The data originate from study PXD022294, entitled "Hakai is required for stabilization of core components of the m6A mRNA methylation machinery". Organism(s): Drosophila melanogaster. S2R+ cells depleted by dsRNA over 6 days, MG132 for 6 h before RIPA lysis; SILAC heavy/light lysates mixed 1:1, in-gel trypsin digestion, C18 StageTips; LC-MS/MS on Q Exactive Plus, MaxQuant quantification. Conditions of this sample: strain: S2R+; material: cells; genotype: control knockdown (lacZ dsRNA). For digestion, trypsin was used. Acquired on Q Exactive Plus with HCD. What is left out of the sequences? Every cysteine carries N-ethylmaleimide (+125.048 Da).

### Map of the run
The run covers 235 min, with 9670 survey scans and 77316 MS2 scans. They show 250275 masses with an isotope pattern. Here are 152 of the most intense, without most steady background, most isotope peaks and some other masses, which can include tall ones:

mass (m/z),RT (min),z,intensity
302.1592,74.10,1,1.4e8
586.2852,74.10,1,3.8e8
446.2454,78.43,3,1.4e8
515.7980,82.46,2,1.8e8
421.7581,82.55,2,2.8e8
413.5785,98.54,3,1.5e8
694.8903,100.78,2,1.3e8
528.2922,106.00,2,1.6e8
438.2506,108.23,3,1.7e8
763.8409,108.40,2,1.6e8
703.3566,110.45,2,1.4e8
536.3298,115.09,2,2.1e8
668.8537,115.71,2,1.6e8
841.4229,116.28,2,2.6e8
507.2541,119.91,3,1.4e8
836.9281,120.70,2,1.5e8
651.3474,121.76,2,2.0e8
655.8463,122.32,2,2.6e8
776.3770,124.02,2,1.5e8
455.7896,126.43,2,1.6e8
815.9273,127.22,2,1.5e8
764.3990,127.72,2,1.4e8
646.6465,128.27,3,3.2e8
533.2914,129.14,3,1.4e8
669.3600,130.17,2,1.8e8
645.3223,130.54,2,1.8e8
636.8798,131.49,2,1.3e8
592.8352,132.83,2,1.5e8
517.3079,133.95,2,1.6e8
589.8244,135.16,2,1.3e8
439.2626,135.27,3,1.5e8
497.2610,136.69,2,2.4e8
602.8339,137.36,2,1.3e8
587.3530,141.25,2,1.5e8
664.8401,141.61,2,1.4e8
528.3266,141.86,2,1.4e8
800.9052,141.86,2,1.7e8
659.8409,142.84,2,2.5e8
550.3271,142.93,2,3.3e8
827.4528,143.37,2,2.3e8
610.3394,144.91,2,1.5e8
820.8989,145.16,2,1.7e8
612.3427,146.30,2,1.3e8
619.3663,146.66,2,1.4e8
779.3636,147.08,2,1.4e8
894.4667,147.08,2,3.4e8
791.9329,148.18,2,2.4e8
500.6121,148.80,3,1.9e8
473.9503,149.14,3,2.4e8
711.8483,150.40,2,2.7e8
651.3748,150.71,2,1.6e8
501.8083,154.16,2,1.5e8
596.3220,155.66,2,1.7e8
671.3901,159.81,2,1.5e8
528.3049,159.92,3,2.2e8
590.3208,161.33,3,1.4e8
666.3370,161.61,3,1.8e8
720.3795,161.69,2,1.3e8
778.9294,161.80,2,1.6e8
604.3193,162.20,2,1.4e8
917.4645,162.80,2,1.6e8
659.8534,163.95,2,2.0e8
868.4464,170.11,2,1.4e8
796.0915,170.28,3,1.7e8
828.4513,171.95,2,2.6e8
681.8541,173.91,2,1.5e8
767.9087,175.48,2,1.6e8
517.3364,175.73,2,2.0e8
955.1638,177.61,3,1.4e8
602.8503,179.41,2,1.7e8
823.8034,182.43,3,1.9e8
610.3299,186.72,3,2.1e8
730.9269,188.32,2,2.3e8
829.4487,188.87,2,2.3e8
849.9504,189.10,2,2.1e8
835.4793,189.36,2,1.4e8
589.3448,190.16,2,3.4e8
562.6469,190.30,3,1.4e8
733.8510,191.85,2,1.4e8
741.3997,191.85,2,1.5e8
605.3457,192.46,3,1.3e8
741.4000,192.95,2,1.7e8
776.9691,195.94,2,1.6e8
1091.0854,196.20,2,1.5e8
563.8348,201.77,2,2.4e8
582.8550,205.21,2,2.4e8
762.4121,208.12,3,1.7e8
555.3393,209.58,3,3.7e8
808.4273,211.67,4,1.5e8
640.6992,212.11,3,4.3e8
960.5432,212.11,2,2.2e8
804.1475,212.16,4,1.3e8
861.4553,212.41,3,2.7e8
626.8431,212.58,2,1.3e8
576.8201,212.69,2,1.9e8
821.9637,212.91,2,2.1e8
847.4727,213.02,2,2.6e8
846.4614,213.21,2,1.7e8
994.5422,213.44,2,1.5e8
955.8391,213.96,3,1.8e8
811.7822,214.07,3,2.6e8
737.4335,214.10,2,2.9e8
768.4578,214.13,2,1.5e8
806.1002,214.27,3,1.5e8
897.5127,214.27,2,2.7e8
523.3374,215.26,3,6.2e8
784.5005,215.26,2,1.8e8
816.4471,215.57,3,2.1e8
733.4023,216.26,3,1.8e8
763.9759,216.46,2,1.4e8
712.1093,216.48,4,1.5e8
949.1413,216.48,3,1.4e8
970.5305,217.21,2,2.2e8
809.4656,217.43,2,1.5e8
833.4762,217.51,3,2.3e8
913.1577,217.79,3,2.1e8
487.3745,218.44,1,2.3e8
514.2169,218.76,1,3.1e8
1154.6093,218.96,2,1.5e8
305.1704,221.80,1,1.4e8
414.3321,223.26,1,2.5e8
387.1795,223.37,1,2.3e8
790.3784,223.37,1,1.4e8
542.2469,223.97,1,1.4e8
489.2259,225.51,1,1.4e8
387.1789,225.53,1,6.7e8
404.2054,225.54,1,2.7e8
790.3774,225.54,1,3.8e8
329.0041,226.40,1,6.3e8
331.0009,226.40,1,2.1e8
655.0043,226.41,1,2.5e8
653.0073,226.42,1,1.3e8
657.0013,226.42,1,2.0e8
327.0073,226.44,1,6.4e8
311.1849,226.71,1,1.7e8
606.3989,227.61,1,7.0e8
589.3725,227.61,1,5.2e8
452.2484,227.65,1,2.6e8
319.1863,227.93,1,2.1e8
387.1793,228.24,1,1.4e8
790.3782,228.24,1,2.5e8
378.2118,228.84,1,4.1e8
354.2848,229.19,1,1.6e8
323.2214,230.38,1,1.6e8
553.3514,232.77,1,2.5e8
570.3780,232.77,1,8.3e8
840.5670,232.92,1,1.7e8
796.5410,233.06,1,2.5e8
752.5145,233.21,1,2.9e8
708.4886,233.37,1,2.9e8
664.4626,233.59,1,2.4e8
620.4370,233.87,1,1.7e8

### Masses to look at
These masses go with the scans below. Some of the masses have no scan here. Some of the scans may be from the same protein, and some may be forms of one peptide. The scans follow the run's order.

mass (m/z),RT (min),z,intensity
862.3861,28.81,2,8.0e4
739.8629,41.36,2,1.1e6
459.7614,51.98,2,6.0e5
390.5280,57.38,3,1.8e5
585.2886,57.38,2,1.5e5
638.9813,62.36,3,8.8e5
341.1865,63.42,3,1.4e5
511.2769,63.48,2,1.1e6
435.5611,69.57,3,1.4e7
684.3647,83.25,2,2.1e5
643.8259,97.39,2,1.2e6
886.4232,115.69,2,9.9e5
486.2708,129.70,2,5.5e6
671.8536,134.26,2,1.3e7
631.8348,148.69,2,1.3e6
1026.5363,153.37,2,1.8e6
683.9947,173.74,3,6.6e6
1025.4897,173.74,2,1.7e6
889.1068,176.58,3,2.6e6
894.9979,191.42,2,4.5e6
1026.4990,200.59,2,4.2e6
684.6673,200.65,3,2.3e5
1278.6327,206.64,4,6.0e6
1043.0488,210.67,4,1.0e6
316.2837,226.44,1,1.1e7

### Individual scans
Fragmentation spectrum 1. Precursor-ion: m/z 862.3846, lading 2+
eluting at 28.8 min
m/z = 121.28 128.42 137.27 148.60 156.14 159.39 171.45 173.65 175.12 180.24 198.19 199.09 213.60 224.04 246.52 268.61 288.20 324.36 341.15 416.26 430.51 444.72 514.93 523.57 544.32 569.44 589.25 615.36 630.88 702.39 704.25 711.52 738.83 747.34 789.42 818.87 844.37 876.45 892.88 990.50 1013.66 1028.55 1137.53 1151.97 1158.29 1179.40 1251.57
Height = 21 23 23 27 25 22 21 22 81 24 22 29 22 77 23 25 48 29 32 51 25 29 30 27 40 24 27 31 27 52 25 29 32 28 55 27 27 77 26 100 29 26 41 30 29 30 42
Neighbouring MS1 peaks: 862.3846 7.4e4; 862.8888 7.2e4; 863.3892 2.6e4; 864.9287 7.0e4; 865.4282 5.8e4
Peak annotations: 175.12 y1, 288.20 y2, 341.15 b3-H2O, 416.26 y3, 544.32 y4, 615.36 y5, 702.39 y6, 738.83 y13-NH3²⁺, 747.34 y13²⁺, 789.42 y7, 876.45 y8, 990.50 y9, 1137.53 y10, 1251.57 y11
Match: ETQNNM[Oxidation]NSSSAQQLR
Estimated confidence: 0.99

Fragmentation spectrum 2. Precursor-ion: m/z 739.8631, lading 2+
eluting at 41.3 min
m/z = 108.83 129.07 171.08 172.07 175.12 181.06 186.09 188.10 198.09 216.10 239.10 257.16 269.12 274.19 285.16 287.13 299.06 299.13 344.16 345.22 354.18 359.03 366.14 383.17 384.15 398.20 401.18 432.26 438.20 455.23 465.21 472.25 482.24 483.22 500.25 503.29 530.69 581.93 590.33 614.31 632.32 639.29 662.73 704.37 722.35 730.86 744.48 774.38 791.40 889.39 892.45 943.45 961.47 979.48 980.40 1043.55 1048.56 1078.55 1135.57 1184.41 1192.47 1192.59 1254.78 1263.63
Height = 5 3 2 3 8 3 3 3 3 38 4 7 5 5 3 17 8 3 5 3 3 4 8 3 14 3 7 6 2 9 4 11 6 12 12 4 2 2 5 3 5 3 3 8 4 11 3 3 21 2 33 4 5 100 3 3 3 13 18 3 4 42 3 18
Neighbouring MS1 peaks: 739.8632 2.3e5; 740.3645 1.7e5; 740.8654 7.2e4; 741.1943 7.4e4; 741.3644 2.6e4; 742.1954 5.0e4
Peak annotations: 129.07 internal AG, 175.12 y1, 186.09 internal NA, 188.10 a2, 198.09 b2-H2O, 216.10 b2, 257.16 y2-NH3, 269.12 b3-H2O, 274.19 y2, 285.16 internal AGGV, 287.13 b3, 344.16 b4, 345.22 y3, 383.17 b5-H2O, 384.15 b5-NH3, 401.18 b5, 432.26 y4, 472.25 a6, 482.24 b6-H2O, 483.22 b6-NH3, 500.25 b6, 503.29 y5, 590.33 y6, 632.32 y14²⁺, 704.37 y7, 730.86 p-H2O²⁺, 774.38 y8-NH3, 791.40 y8, 889.39 b10, 892.45 y9, 961.47 y10-H2O, 979.48 y10, 1078.55 y11, 1135.57 y12, 1192.59 y13, 1263.63 y14
Match: TNAGGVSTSNSASAVR
Estimated confidence: 0.99

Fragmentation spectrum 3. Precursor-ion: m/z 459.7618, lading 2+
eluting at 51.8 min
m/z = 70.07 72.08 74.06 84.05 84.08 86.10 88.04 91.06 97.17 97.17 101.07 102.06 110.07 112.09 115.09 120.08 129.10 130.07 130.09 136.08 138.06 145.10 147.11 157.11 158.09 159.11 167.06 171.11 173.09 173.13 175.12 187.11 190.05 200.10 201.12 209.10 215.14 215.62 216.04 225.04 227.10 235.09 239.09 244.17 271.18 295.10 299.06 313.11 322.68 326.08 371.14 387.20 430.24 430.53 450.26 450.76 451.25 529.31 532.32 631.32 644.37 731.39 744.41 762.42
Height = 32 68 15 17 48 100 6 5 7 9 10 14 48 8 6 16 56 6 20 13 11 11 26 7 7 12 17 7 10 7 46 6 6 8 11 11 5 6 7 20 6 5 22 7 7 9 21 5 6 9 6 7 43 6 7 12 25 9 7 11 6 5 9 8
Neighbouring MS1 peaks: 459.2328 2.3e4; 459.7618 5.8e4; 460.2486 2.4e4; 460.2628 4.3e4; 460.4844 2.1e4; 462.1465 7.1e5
Peak annotations: 70.07 immonium P, 74.06 immonium T, 84.05 immonium E-H2O, 86.10 immonium L/I, 102.06 immonium E, 112.09 immonium R-NH3, 120.08 immonium F, 157.11 y1-H2O, 158.09 y1-NH3, 175.12 y1, 271.18 y2-NH3, 387.20 b3, 450.76 p-H2O²⁺, 451.25 p-NH3²⁺, 532.32 y4, 631.32 b5, 744.41 b6, 762.42 y6
Match: RTEPFIR
Estimated confidence: 0.40

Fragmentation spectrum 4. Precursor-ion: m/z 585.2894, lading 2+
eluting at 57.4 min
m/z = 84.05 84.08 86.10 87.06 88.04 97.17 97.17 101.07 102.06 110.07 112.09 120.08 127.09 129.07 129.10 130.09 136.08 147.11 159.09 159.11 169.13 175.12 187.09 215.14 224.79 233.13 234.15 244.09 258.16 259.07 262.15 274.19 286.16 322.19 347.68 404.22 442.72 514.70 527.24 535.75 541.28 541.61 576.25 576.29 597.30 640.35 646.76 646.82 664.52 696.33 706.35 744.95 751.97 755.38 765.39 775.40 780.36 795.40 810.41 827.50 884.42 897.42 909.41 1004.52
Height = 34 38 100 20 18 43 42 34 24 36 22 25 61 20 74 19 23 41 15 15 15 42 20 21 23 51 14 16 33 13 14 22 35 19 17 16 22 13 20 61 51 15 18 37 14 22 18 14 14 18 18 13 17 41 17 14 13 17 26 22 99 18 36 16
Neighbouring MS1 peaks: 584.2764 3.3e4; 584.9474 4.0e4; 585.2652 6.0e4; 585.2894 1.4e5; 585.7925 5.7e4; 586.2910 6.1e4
Peak annotations: 84.05 immonium E-H2O, 88.04 immonium D, 102.06 immonium E, 110.07 immonium H, 112.09 immonium R-NH3, 159.09 immonium W, 175.12 y1, 258.16 a2, 262.15 y2, 286.16 b2, 404.22 y4, 442.72 y8²⁺, 527.24 y9-NH3²⁺, 535.75 y9²⁺, 541.28 y5, 640.35 y6, 755.38 y7, 884.42 y8
Match: VWEDVHAASR
Estimated confidence: 0.99

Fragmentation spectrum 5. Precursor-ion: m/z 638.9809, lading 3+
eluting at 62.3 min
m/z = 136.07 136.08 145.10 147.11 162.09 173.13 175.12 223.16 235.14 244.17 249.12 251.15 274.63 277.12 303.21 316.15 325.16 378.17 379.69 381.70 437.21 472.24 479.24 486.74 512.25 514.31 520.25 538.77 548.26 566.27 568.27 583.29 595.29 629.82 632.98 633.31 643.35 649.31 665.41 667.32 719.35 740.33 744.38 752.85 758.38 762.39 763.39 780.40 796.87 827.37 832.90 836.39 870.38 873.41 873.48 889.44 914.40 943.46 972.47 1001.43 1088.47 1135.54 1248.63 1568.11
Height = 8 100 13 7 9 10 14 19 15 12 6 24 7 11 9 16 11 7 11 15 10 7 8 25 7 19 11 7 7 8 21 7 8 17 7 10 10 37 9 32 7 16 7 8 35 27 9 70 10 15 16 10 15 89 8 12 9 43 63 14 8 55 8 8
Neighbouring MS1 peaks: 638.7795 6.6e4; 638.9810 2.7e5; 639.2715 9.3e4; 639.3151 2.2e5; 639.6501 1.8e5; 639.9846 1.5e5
Peak annotations: 136.08 immonium Y, 147.11 y1, 223.16 a2, 244.17 y2, 251.15 b2, 274.63 b5-H2O²⁺, 325.16 b6-H2O²⁺, 378.17 internal YVD, 379.69 y6²⁺, 381.70 b7-H2O²⁺, 437.21 y7²⁺, 472.24 b8²⁺, 479.24 b4, 486.74 y8²⁺, 514.31 y4, 548.26 b5-H2O, 566.27 b5, 568.27 y9²⁺, 632.98 p-H2O³⁺, 633.31 p-NH3³⁺, 643.35 y5, 649.31 b6-H2O, 667.32 b6, 758.38 y6, 762.39 b7-H2O, 780.40 b7, 832.90 y14²⁺, 836.39 b14²⁺, 873.41 y7, 889.44 y15²⁺, 943.46 b8, 972.47 y8, 1135.54 y9, 1248.63 y10
Match: HLNNSTIYVDDENRPK
Estimated confidence: 0.99

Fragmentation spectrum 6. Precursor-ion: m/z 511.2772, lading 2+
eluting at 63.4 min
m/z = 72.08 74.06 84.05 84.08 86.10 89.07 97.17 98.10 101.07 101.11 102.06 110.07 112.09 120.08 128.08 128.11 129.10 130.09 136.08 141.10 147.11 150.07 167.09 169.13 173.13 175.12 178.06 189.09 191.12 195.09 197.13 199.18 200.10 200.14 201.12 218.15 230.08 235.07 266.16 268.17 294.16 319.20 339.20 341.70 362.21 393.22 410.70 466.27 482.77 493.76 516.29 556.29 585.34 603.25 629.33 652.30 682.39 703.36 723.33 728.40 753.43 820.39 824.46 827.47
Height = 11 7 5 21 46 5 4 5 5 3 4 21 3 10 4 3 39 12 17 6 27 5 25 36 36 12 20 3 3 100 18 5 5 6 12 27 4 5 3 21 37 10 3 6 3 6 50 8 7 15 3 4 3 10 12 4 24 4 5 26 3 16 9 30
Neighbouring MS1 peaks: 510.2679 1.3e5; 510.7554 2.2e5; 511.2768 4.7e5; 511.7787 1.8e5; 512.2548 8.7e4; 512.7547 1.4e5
Peak annotations: 72.08 immonium V, 74.06 immonium T, 84.08 immonium K-NH3, 101.11 immonium K, 110.07 immonium H, 120.08 immonium F, 129.10 y1-H2O, 130.09 y1-NH3, 136.08 immonium Y, 147.11 y1, 167.09 a2, 195.09 b2, 200.14 y2-H2O, 201.12 y2-NH3, 218.15 y2, 266.16 a3, 294.16 b3, 319.20 y3, 362.21 internal VVY, 393.22 b4, 466.27 y4, 482.77 y8²⁺, 556.29 b5, 629.33 y5, 703.36 b6, 728.40 y6, 827.47 y7
Match: GHVVYFTAK
Estimated confidence: 0.99

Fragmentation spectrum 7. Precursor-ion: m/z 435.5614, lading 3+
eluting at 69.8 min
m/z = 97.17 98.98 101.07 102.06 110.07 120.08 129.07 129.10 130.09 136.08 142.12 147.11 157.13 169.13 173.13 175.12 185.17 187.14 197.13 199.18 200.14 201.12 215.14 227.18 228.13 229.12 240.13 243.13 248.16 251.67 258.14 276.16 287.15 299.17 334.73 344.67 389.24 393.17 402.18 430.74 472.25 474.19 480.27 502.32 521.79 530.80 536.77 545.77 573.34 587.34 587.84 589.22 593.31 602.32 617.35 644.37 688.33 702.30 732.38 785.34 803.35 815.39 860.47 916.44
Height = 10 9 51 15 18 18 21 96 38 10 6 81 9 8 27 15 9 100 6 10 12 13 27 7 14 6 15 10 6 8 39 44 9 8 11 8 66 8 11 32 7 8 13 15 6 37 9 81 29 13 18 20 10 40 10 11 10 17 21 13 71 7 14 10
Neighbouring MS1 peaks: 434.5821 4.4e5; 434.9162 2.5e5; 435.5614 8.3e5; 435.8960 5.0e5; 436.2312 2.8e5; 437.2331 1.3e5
Peak annotations: 101.07 immonium Q, 102.06 immonium E, 120.08 immonium F, 129.10 y1-H2O, 130.09 y1-NH3, 147.11 y1, 258.14 y2-H2O, 276.16 y2, 389.24 y3, 617.35 y5, 688.33 b6, 732.38 y6, 916.44 b8
Match: [Acetyl]-QFALADVELEK
Estimated confidence: 0.35

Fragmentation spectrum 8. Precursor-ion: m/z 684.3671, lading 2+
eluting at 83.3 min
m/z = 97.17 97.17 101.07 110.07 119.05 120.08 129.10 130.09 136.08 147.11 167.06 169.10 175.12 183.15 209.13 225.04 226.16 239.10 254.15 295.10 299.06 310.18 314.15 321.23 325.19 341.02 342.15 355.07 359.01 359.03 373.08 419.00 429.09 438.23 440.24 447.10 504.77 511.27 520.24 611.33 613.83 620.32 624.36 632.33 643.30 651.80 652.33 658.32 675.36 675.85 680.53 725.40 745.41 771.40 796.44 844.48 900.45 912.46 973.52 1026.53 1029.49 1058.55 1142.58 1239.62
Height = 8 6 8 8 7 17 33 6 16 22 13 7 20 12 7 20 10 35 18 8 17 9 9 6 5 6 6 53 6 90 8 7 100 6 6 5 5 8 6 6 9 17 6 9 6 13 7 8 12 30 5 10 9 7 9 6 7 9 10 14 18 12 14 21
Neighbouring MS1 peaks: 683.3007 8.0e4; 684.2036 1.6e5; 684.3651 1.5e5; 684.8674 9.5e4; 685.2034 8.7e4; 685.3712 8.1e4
Peak annotations: 101.07 immonium Q, 129.10 y1-H2O, 130.09 y1-NH3, 136.08 immonium Y, 147.11 y1, 209.13 b2-NH3, 226.16 b2, 310.18 y2, 321.23 b3-H2O, 438.23 y3, 620.32 y10²⁺, 658.32 y5, 675.36 p-H2O²⁺, 675.85 p-NH3²⁺, 771.40 y6, 900.45 y7, 1029.49 y8, 1058.55 b9, 1142.58 y9, 1239.62 y10
Match: KPIEEIGYQYK
Estimated confidence: 0.99

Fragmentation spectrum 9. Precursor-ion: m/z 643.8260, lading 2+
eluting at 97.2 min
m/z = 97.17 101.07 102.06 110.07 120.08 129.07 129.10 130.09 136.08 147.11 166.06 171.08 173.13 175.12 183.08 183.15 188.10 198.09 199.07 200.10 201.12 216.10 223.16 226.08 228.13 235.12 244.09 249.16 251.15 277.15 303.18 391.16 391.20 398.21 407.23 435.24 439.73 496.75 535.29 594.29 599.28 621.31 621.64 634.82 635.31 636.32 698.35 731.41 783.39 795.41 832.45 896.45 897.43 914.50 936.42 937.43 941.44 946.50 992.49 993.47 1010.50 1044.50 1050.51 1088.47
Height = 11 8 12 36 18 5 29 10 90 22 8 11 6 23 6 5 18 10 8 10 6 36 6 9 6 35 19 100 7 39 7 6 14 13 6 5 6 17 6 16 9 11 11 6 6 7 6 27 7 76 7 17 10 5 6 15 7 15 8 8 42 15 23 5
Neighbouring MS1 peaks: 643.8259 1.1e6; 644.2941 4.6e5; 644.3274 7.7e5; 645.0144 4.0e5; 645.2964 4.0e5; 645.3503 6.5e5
Peak annotations: 101.07 immonium Q, 129.10 y1-H2O, 130.09 y1-NH3, 136.08 immonium Y, 147.11 y1, 188.10 internal NT-CO, 198.09 internal NT-H2O, 216.10 internal NT, 228.13 internal LN, 249.16 a2, 277.15 b2, 391.20 b3, 398.21 y6²⁺, 407.23 y3, 439.73 y7-H2O²⁺, 496.75 y8-H2O²⁺, 535.29 y4, 634.82 p-H2O²⁺, 635.31 p-NH3²⁺, 698.35 y5, 731.41 y6-CH4SO, 795.41 y6, 832.45 y7-CH4SO, 896.45 y7, 946.50 y8-CH4SO, 992.49 y8-H2O, 993.47 y8-NH3, 1010.50 y8
Match: YLNTPYQM[Oxidation]IK
Estimated confidence: 0.99
Further peaks fit a co-eluting peptide: NEFNFEATTSK [z=2] - 244.09 b2, 391.16 b3, 636.32 y6, 783.39 y7, 897.43 y8, 1044.50 y9

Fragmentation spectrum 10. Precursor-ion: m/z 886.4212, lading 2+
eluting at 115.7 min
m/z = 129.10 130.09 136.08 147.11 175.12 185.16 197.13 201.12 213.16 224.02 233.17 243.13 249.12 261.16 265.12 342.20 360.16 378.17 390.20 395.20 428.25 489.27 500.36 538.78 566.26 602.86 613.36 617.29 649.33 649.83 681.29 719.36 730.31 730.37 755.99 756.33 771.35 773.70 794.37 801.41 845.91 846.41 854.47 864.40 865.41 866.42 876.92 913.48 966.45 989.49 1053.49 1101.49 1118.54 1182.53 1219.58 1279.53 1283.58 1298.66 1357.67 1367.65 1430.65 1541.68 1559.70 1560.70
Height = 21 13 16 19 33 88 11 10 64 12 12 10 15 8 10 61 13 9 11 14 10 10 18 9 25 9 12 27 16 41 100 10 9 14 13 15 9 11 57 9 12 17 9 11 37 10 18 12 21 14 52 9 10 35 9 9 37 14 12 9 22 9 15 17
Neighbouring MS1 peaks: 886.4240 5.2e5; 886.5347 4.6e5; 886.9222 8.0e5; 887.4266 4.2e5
Peak annotations: 129.10 y1-H2O, 130.09 y1-NH3, 147.11 y1, 185.16 a2, 213.16 b2, 243.13 internal IE, 249.12 internal FT, 342.20 b3, 378.17 y3-NH3, 390.20 internal IEF, 395.20 y3, 489.27 b4, 566.26 y5, 617.29 y6-CH4SO, 681.29 y6, 719.36 b6, 730.37 y7-CH4SO, 771.35 y14-H2O²⁺, 794.37 y7, 801.41 y8-CH4SO, 865.41 y8, 966.45 y9, 989.49 y10-CH4SO, 1053.49 y10, 1118.54 y11-CH4SO, 1182.53 y11, 1219.58 y12-CH4SO, 1283.58 y12, 1430.65 y13, 1541.68 y14-H2O, 1559.70 y14, 1560.70 y14 iso1
Match: VIEFTESTAIN[Deamidated]GNTM[Oxidation]K
Estimated confidence: 0.98

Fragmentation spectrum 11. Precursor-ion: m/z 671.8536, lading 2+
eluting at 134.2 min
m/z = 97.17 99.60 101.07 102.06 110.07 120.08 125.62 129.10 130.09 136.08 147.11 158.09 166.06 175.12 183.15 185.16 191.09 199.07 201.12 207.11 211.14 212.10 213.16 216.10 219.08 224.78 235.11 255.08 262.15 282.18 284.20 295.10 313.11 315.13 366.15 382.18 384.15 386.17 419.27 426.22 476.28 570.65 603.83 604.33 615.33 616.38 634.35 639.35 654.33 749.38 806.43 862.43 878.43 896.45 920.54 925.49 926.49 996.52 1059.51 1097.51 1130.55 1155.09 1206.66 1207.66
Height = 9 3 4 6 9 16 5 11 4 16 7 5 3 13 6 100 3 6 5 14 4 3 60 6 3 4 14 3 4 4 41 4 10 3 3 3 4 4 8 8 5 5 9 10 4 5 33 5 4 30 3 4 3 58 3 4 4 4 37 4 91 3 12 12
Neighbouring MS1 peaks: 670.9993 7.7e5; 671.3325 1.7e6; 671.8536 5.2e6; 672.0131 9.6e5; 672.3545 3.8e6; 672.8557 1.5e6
Peak annotations: 120.08 immonium F, 136.08 immonium Y, 158.09 y1-NH3, 175.12 y1, 185.16 a2, 201.12 internal LS, 207.11 internal AY-CO, 213.16 b2, 235.11 internal AY, 262.15 y2, 284.20 b3, 382.18 internal AYF, 476.28 y4, 634.35 y6, 749.38 y7, 878.43 y8-H2O, 896.45 y8, 1059.51 y9, 1130.55 y10
Match: VIAYFDGTTLSR
Estimated confidence: 0.99

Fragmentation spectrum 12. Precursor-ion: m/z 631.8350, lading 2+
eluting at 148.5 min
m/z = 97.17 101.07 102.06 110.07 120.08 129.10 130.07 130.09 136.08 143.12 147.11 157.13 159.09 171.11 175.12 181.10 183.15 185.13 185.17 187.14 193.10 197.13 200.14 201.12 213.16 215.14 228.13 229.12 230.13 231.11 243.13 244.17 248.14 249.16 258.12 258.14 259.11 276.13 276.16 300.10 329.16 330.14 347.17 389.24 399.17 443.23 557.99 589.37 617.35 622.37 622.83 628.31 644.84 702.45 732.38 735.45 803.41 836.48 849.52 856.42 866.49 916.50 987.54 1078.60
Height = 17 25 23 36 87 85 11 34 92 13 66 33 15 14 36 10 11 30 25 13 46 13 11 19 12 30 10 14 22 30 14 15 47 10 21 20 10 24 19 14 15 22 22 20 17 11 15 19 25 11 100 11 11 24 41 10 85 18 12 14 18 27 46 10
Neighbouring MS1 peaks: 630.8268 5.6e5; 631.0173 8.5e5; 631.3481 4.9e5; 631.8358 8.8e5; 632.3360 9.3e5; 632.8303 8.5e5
Peak annotations: 101.07 a1, 102.06 immonium E, 120.08 immonium F, 129.10 y1-H2O, 130.09 y1-NH3, 147.11 y1, 157.13 internal AL-CO, 185.13 internal AL, 201.12 internal VE-CO, 215.14 internal EL-CO, 229.12 internal VE, 243.13 internal EL, 248.14 a2, 258.12 b2-H2O, 258.14 y2-H2O, 259.11 b2-NH3, 276.13 b2, 276.16 y2, 329.16 b3-H2O, 330.14 b3-NH3, 347.17 b3, 389.24 y3, 443.23 b4-NH3, 617.35 y5, 622.83 p-H2O²⁺, 628.31 b6-H2O, 732.38 y6, 803.41 y7, 856.42 b8-H2O, 916.50 y8, 987.54 y9
Match: QFALADVELEK
Estimated confidence: 0.99

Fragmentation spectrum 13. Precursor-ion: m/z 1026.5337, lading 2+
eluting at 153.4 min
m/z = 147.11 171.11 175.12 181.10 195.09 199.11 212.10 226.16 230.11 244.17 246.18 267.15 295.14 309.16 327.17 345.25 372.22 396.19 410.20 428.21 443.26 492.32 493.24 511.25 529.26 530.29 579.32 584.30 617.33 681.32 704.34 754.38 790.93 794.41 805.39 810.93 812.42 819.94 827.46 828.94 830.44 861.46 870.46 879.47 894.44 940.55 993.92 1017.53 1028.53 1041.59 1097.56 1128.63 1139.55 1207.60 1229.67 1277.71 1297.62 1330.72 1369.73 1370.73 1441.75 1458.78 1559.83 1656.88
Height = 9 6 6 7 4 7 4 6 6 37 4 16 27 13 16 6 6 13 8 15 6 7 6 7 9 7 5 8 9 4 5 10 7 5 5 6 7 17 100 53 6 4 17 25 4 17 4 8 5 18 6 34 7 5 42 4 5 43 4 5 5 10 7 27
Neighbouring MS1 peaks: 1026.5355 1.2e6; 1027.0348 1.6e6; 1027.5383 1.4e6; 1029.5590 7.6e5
Peak annotations: 147.11 y1, 171.11 internal TP-CO, 181.10 internal TP-H2O, 199.11 internal TP, 212.10 internal TQ-H2O, 226.16 y2-H2O, 230.11 internal TQ, 244.17 y2, 267.15 a2, 295.14 b2, 309.16 internal PTQ-H2O, 327.17 internal PTQ, 372.22 y3, 396.19 b3, 428.21 internal TPTQ, 443.26 y4, 493.24 b4, 529.26 internal PTQTT, 530.29 y5, 584.30 internal PLSSAQ, 617.33 y6, 704.34 b6-H2O, 805.39 b7-H2O, 819.94 y16-H2O²⁺, 827.46 y8, 828.94 y16²⁺, 870.46 y17-H2O²⁺, 879.47 y17²⁺, 940.55 y9, 1017.53 p-H2O²⁺, 1041.59 y10, 1128.63 y11, 1207.60 b11-H2O, 1229.67 y12, 1330.72 y13, 1441.75 y14-NH3, 1458.78 y14, 1559.83 y15, 1656.88 y16
Match: FFTPTQTTSTLPLSSAQPK
Estimated confidence: 0.99

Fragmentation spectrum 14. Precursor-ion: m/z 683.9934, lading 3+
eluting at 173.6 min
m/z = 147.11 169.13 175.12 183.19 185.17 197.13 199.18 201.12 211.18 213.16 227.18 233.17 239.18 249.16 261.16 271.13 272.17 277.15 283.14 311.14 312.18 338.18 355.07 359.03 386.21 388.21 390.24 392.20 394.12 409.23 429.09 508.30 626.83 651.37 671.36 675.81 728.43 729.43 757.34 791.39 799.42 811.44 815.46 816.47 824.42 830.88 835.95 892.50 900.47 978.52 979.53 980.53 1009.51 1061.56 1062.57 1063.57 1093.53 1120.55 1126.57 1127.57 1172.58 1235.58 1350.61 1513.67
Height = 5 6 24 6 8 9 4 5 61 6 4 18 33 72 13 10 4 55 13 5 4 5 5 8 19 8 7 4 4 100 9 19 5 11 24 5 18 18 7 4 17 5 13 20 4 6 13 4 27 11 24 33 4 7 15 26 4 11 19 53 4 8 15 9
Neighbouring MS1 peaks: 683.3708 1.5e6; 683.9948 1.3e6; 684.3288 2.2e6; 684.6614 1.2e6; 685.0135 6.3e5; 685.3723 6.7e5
Peak annotations: 169.13 internal VP-CO, 175.12 y1, 197.13 internal VP, 199.18 internal LI-CO, 227.18 internal LI, 233.17 internal IF-CO, 249.16 a2, 261.16 internal IF, 277.15 b2, 283.14 internal FY-CO, 311.14 internal FY, 312.18 y2, 390.24 b3, 392.20 y3-NH3, 394.12 internal YDD, 409.23 y3, 508.30 y4, 671.36 y5, 675.81 y11²⁺, 757.34 y12²⁺, 799.42 y6, 830.88 y13²⁺, 900.47 y7, 1120.55 y9, 1235.58 y10, 1350.61 y11, 1513.67 y12
Match: YLIFYDDGYTQYVPHR
Estimated confidence: 0.99

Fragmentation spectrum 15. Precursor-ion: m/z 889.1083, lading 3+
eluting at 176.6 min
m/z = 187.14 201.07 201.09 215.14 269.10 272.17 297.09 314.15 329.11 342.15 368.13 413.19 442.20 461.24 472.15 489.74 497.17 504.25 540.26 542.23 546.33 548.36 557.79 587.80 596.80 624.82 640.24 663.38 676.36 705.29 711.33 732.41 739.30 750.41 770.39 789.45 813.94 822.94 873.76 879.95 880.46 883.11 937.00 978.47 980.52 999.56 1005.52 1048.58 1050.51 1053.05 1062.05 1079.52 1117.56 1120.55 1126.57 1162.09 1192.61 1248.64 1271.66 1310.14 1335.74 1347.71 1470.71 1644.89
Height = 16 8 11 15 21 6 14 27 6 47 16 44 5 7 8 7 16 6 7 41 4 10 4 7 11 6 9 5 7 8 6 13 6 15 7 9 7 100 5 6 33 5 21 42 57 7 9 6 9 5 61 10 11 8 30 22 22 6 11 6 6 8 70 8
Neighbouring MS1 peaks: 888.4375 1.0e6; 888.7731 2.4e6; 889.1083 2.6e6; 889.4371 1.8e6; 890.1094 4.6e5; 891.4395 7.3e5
Peak annotations: 201.07 a1, 201.09 internal AE, 314.15 a2, 342.15 b2, 413.19 b3, 461.24 y4, 542.23 b4, 624.82 y11²⁺, 676.36 y6, 705.29 b5, 789.45 y7, 813.94 y15-H2O²⁺, 822.94 y15²⁺, 880.46 y16²⁺, 883.11 p-NH3³⁺, 937.00 y17²⁺, 980.52 y18²⁺, 1005.52 y9, 1053.05 y19-H2O²⁺, 1062.05 y19²⁺, 1117.56 y20-H2O²⁺, 1120.55 y10, 1126.57 y20²⁺, 1162.09 y21²⁺, 1248.64 y11, 1347.71 y12, 1644.89 y15
Match: CLAEYSIDPSIVKDTDISKGQEK with an M+1 precursor
Estimated confidence: 0.99

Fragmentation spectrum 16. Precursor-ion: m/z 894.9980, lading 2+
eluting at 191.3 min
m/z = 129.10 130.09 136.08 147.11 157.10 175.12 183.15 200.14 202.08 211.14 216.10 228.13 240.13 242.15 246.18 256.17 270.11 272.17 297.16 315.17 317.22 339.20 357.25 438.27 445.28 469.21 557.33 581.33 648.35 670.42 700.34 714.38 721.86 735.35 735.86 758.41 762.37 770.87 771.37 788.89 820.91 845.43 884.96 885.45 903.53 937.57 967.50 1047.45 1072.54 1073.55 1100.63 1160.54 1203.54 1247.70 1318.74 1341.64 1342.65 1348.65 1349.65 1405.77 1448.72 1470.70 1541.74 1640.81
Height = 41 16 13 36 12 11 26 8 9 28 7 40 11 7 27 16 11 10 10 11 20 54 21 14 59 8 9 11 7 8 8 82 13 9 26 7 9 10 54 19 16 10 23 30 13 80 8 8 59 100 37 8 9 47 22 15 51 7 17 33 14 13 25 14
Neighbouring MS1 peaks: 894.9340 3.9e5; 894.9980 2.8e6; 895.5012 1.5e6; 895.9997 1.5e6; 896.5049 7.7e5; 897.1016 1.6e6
Peak annotations: 129.10 a2, 130.09 y1-NH3, 136.08 immonium Y, 147.11 y1, 157.10 b2, 256.17 b3, 297.16 internal VQS-H2O, 315.17 internal VQS, 357.25 y3, 469.21 internal SAFY, 557.33 y5, 581.33 internal PGIIAE, 670.42 y6, 758.41 y14-H2O²⁺, 937.57 y9, 1100.63 y10, 1247.70 y11, 1318.74 y12, 1405.77 y13
Match: GVVQSAFYPGIIAEPLK
Estimated confidence: 0.99

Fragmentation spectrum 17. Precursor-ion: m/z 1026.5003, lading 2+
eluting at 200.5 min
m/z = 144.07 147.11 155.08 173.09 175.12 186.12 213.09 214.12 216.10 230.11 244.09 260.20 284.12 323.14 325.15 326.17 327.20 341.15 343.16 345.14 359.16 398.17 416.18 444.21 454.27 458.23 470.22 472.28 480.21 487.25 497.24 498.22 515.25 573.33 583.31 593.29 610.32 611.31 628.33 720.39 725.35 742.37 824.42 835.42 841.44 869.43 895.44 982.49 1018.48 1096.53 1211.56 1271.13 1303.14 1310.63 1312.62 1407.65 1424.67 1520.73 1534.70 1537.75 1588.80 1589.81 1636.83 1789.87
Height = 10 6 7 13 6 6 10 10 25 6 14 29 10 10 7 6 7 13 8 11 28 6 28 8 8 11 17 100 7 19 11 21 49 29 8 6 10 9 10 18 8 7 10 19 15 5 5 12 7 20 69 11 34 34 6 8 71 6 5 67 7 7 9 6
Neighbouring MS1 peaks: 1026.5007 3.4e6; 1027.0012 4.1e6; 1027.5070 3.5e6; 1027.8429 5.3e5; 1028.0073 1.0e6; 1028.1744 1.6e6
Peak annotations: 147.11 y1, 155.08 b2-H2O, 173.09 b2, 186.12 internal NV-CO, 213.09 internal PD, 214.12 internal NV, 216.10 internal EN-CO, 244.09 internal EN, 260.20 y2, 284.12 b3-H2O, 325.15 internal ENV-H2O, 326.17 internal PDL, 327.20 internal NVL, 343.16 internal ENV, 345.14 internal TEN, 398.17 b4-H2O, 416.18 b4, 444.21 internal TENV, 454.27 y4-H2O, 472.28 y4, 487.25 a5, 497.24 b5-H2O, 498.22 b5-NH3, 515.25 b5, 573.33 y5, 610.32 b6-H2O, 611.31 b6-NH3, 628.33 b6, 720.39 y6, 725.35 b7-NH3, 742.37 b7, 824.42 b8-NH3, 835.42 y7, 841.44 b8, 982.49 y8, 1096.53 y9, 1211.56 y10, 1310.63 y11, 1407.65 y12-NH3, 1424.67 y12, 1520.73 y13-NH3, 1537.75 y13, 1636.83 y14
Match: ATENVLNVDNFDFTPDLK
Estimated confidence: 0.99

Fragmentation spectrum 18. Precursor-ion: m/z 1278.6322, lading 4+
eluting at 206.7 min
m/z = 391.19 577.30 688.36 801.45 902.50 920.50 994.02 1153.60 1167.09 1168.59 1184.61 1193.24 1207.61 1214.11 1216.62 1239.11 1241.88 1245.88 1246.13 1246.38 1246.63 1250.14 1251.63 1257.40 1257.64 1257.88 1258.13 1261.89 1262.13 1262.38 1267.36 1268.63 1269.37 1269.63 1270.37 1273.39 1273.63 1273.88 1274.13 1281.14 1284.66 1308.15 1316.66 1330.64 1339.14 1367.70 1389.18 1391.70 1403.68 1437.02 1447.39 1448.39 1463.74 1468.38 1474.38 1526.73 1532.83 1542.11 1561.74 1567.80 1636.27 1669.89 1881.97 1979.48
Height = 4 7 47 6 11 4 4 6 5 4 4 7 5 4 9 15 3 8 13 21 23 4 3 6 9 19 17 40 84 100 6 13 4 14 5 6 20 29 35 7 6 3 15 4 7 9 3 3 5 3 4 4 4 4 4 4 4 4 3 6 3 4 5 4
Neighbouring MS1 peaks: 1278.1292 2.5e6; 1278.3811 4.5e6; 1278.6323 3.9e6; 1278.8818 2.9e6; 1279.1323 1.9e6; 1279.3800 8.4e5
Peak annotations: no ion series assigned
Match: not identified

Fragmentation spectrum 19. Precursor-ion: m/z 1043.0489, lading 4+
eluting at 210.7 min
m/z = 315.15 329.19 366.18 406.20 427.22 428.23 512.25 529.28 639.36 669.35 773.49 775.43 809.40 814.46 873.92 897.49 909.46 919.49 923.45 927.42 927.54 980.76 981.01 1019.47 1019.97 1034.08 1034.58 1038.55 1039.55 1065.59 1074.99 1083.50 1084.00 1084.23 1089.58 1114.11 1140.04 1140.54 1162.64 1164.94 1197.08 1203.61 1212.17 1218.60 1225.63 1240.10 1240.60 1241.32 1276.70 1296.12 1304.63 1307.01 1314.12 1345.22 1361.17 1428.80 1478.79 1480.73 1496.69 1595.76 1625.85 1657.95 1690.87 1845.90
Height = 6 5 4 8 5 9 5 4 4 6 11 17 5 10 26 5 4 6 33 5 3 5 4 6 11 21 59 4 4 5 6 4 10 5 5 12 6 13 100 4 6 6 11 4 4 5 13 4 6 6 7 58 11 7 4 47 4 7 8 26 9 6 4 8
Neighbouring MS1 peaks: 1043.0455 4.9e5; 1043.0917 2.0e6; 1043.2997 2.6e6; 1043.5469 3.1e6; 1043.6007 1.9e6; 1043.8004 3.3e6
Peak annotations: 366.18 internal VHE, 427.22 internal PTLD, 669.35 internal PTLDIE, 775.43 y21³⁺, 809.40 b14²⁺, 873.92 b15²⁺, 919.49 b8, 923.45 b16²⁺, 1038.55 p-H2O⁴⁺, 1065.59 y19²⁺, 1084.23 y29³⁺, 1114.11 y20²⁺, 1162.64 y21²⁺, 1164.94 y31³⁺, 1212.17 y22²⁺, 1218.60 b11, 1276.70 y23²⁺, 1307.01 y35³⁺, 1345.22 y24²⁺, 1478.79 y13, 1480.73 b13, 1625.85 y29²⁺, 1845.90 b16
Match: HLPTLDIEPSDYVHEVPPPGEIVRPPIQLGETYYAVK
Estimated confidence: 0.90

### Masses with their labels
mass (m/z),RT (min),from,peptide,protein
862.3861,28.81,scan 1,ETQNNM[Oxidation]NSSSAQQLR,egg
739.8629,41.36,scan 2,TNAGGVSTSNSASAVR,egg
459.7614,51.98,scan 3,RTEPFIR (only a guess),"egg, if the peptide is right"
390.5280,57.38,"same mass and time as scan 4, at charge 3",VWEDVHAASR,egg
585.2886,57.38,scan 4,VWEDVHAASR,egg
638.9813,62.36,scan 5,HLNNSTIYVDDENRPK,egg
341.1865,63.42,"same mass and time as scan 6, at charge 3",GHVVYFTAK,egg
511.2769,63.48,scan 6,GHVVYFTAK,egg
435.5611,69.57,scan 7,[Acetyl]-QFALADVELEK (only a guess),"egg, if the peptide is right"
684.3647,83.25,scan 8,KPIEEIGYQYK,egg
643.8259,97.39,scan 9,YLNTPYQM[Oxidation]IK,egg
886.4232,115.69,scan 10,VIEFTESTAIN[Deamidated]GNTM[Oxidation]K,egg
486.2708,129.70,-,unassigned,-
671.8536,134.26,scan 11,VIAYFDGTTLSR,egg
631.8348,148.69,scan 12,QFALADVELEK,egg
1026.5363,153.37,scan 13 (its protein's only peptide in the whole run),FFTPTQTTSTLPLSSAQPK,Incenp (rests on one peptide)
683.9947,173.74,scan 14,YLIFYDDGYTQYVPHR,egg
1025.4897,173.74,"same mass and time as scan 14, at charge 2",YLIFYDDGYTQYVPHR,egg
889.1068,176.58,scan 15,CLAEYSIDPSIVKDTDISKGQEK with an M+1 precursor,egg
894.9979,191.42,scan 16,GVVQSAFYPGIIAEPLK,egg
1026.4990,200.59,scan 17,ATENVLNVDNFDFTPDLK,egg
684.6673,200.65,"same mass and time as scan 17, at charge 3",ATENVLNVDNFDFTPDLK,egg
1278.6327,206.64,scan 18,unassigned,-
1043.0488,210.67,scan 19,HLPTLDIEPSDYVHEVPPPGEIVRPPIQLGETYYAVK,egg
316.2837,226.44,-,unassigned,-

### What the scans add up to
- Scans 1, 2, 4, 5, 6, 8, 9, 10, 11, 12, 14, 15, 16, 17 and 19: 15 peptides of Histone-lysine N-methyltransferase eggless (egg, Q32KD2). These scans cover residues 403-413, 435-471, 483-498, 504-513, 536-547, 552-568, 575-590, 602-611, 684-698, 753-793, 867-907 and 977-987 of its 1262 residues. Scans 3 and 7 may belong here too.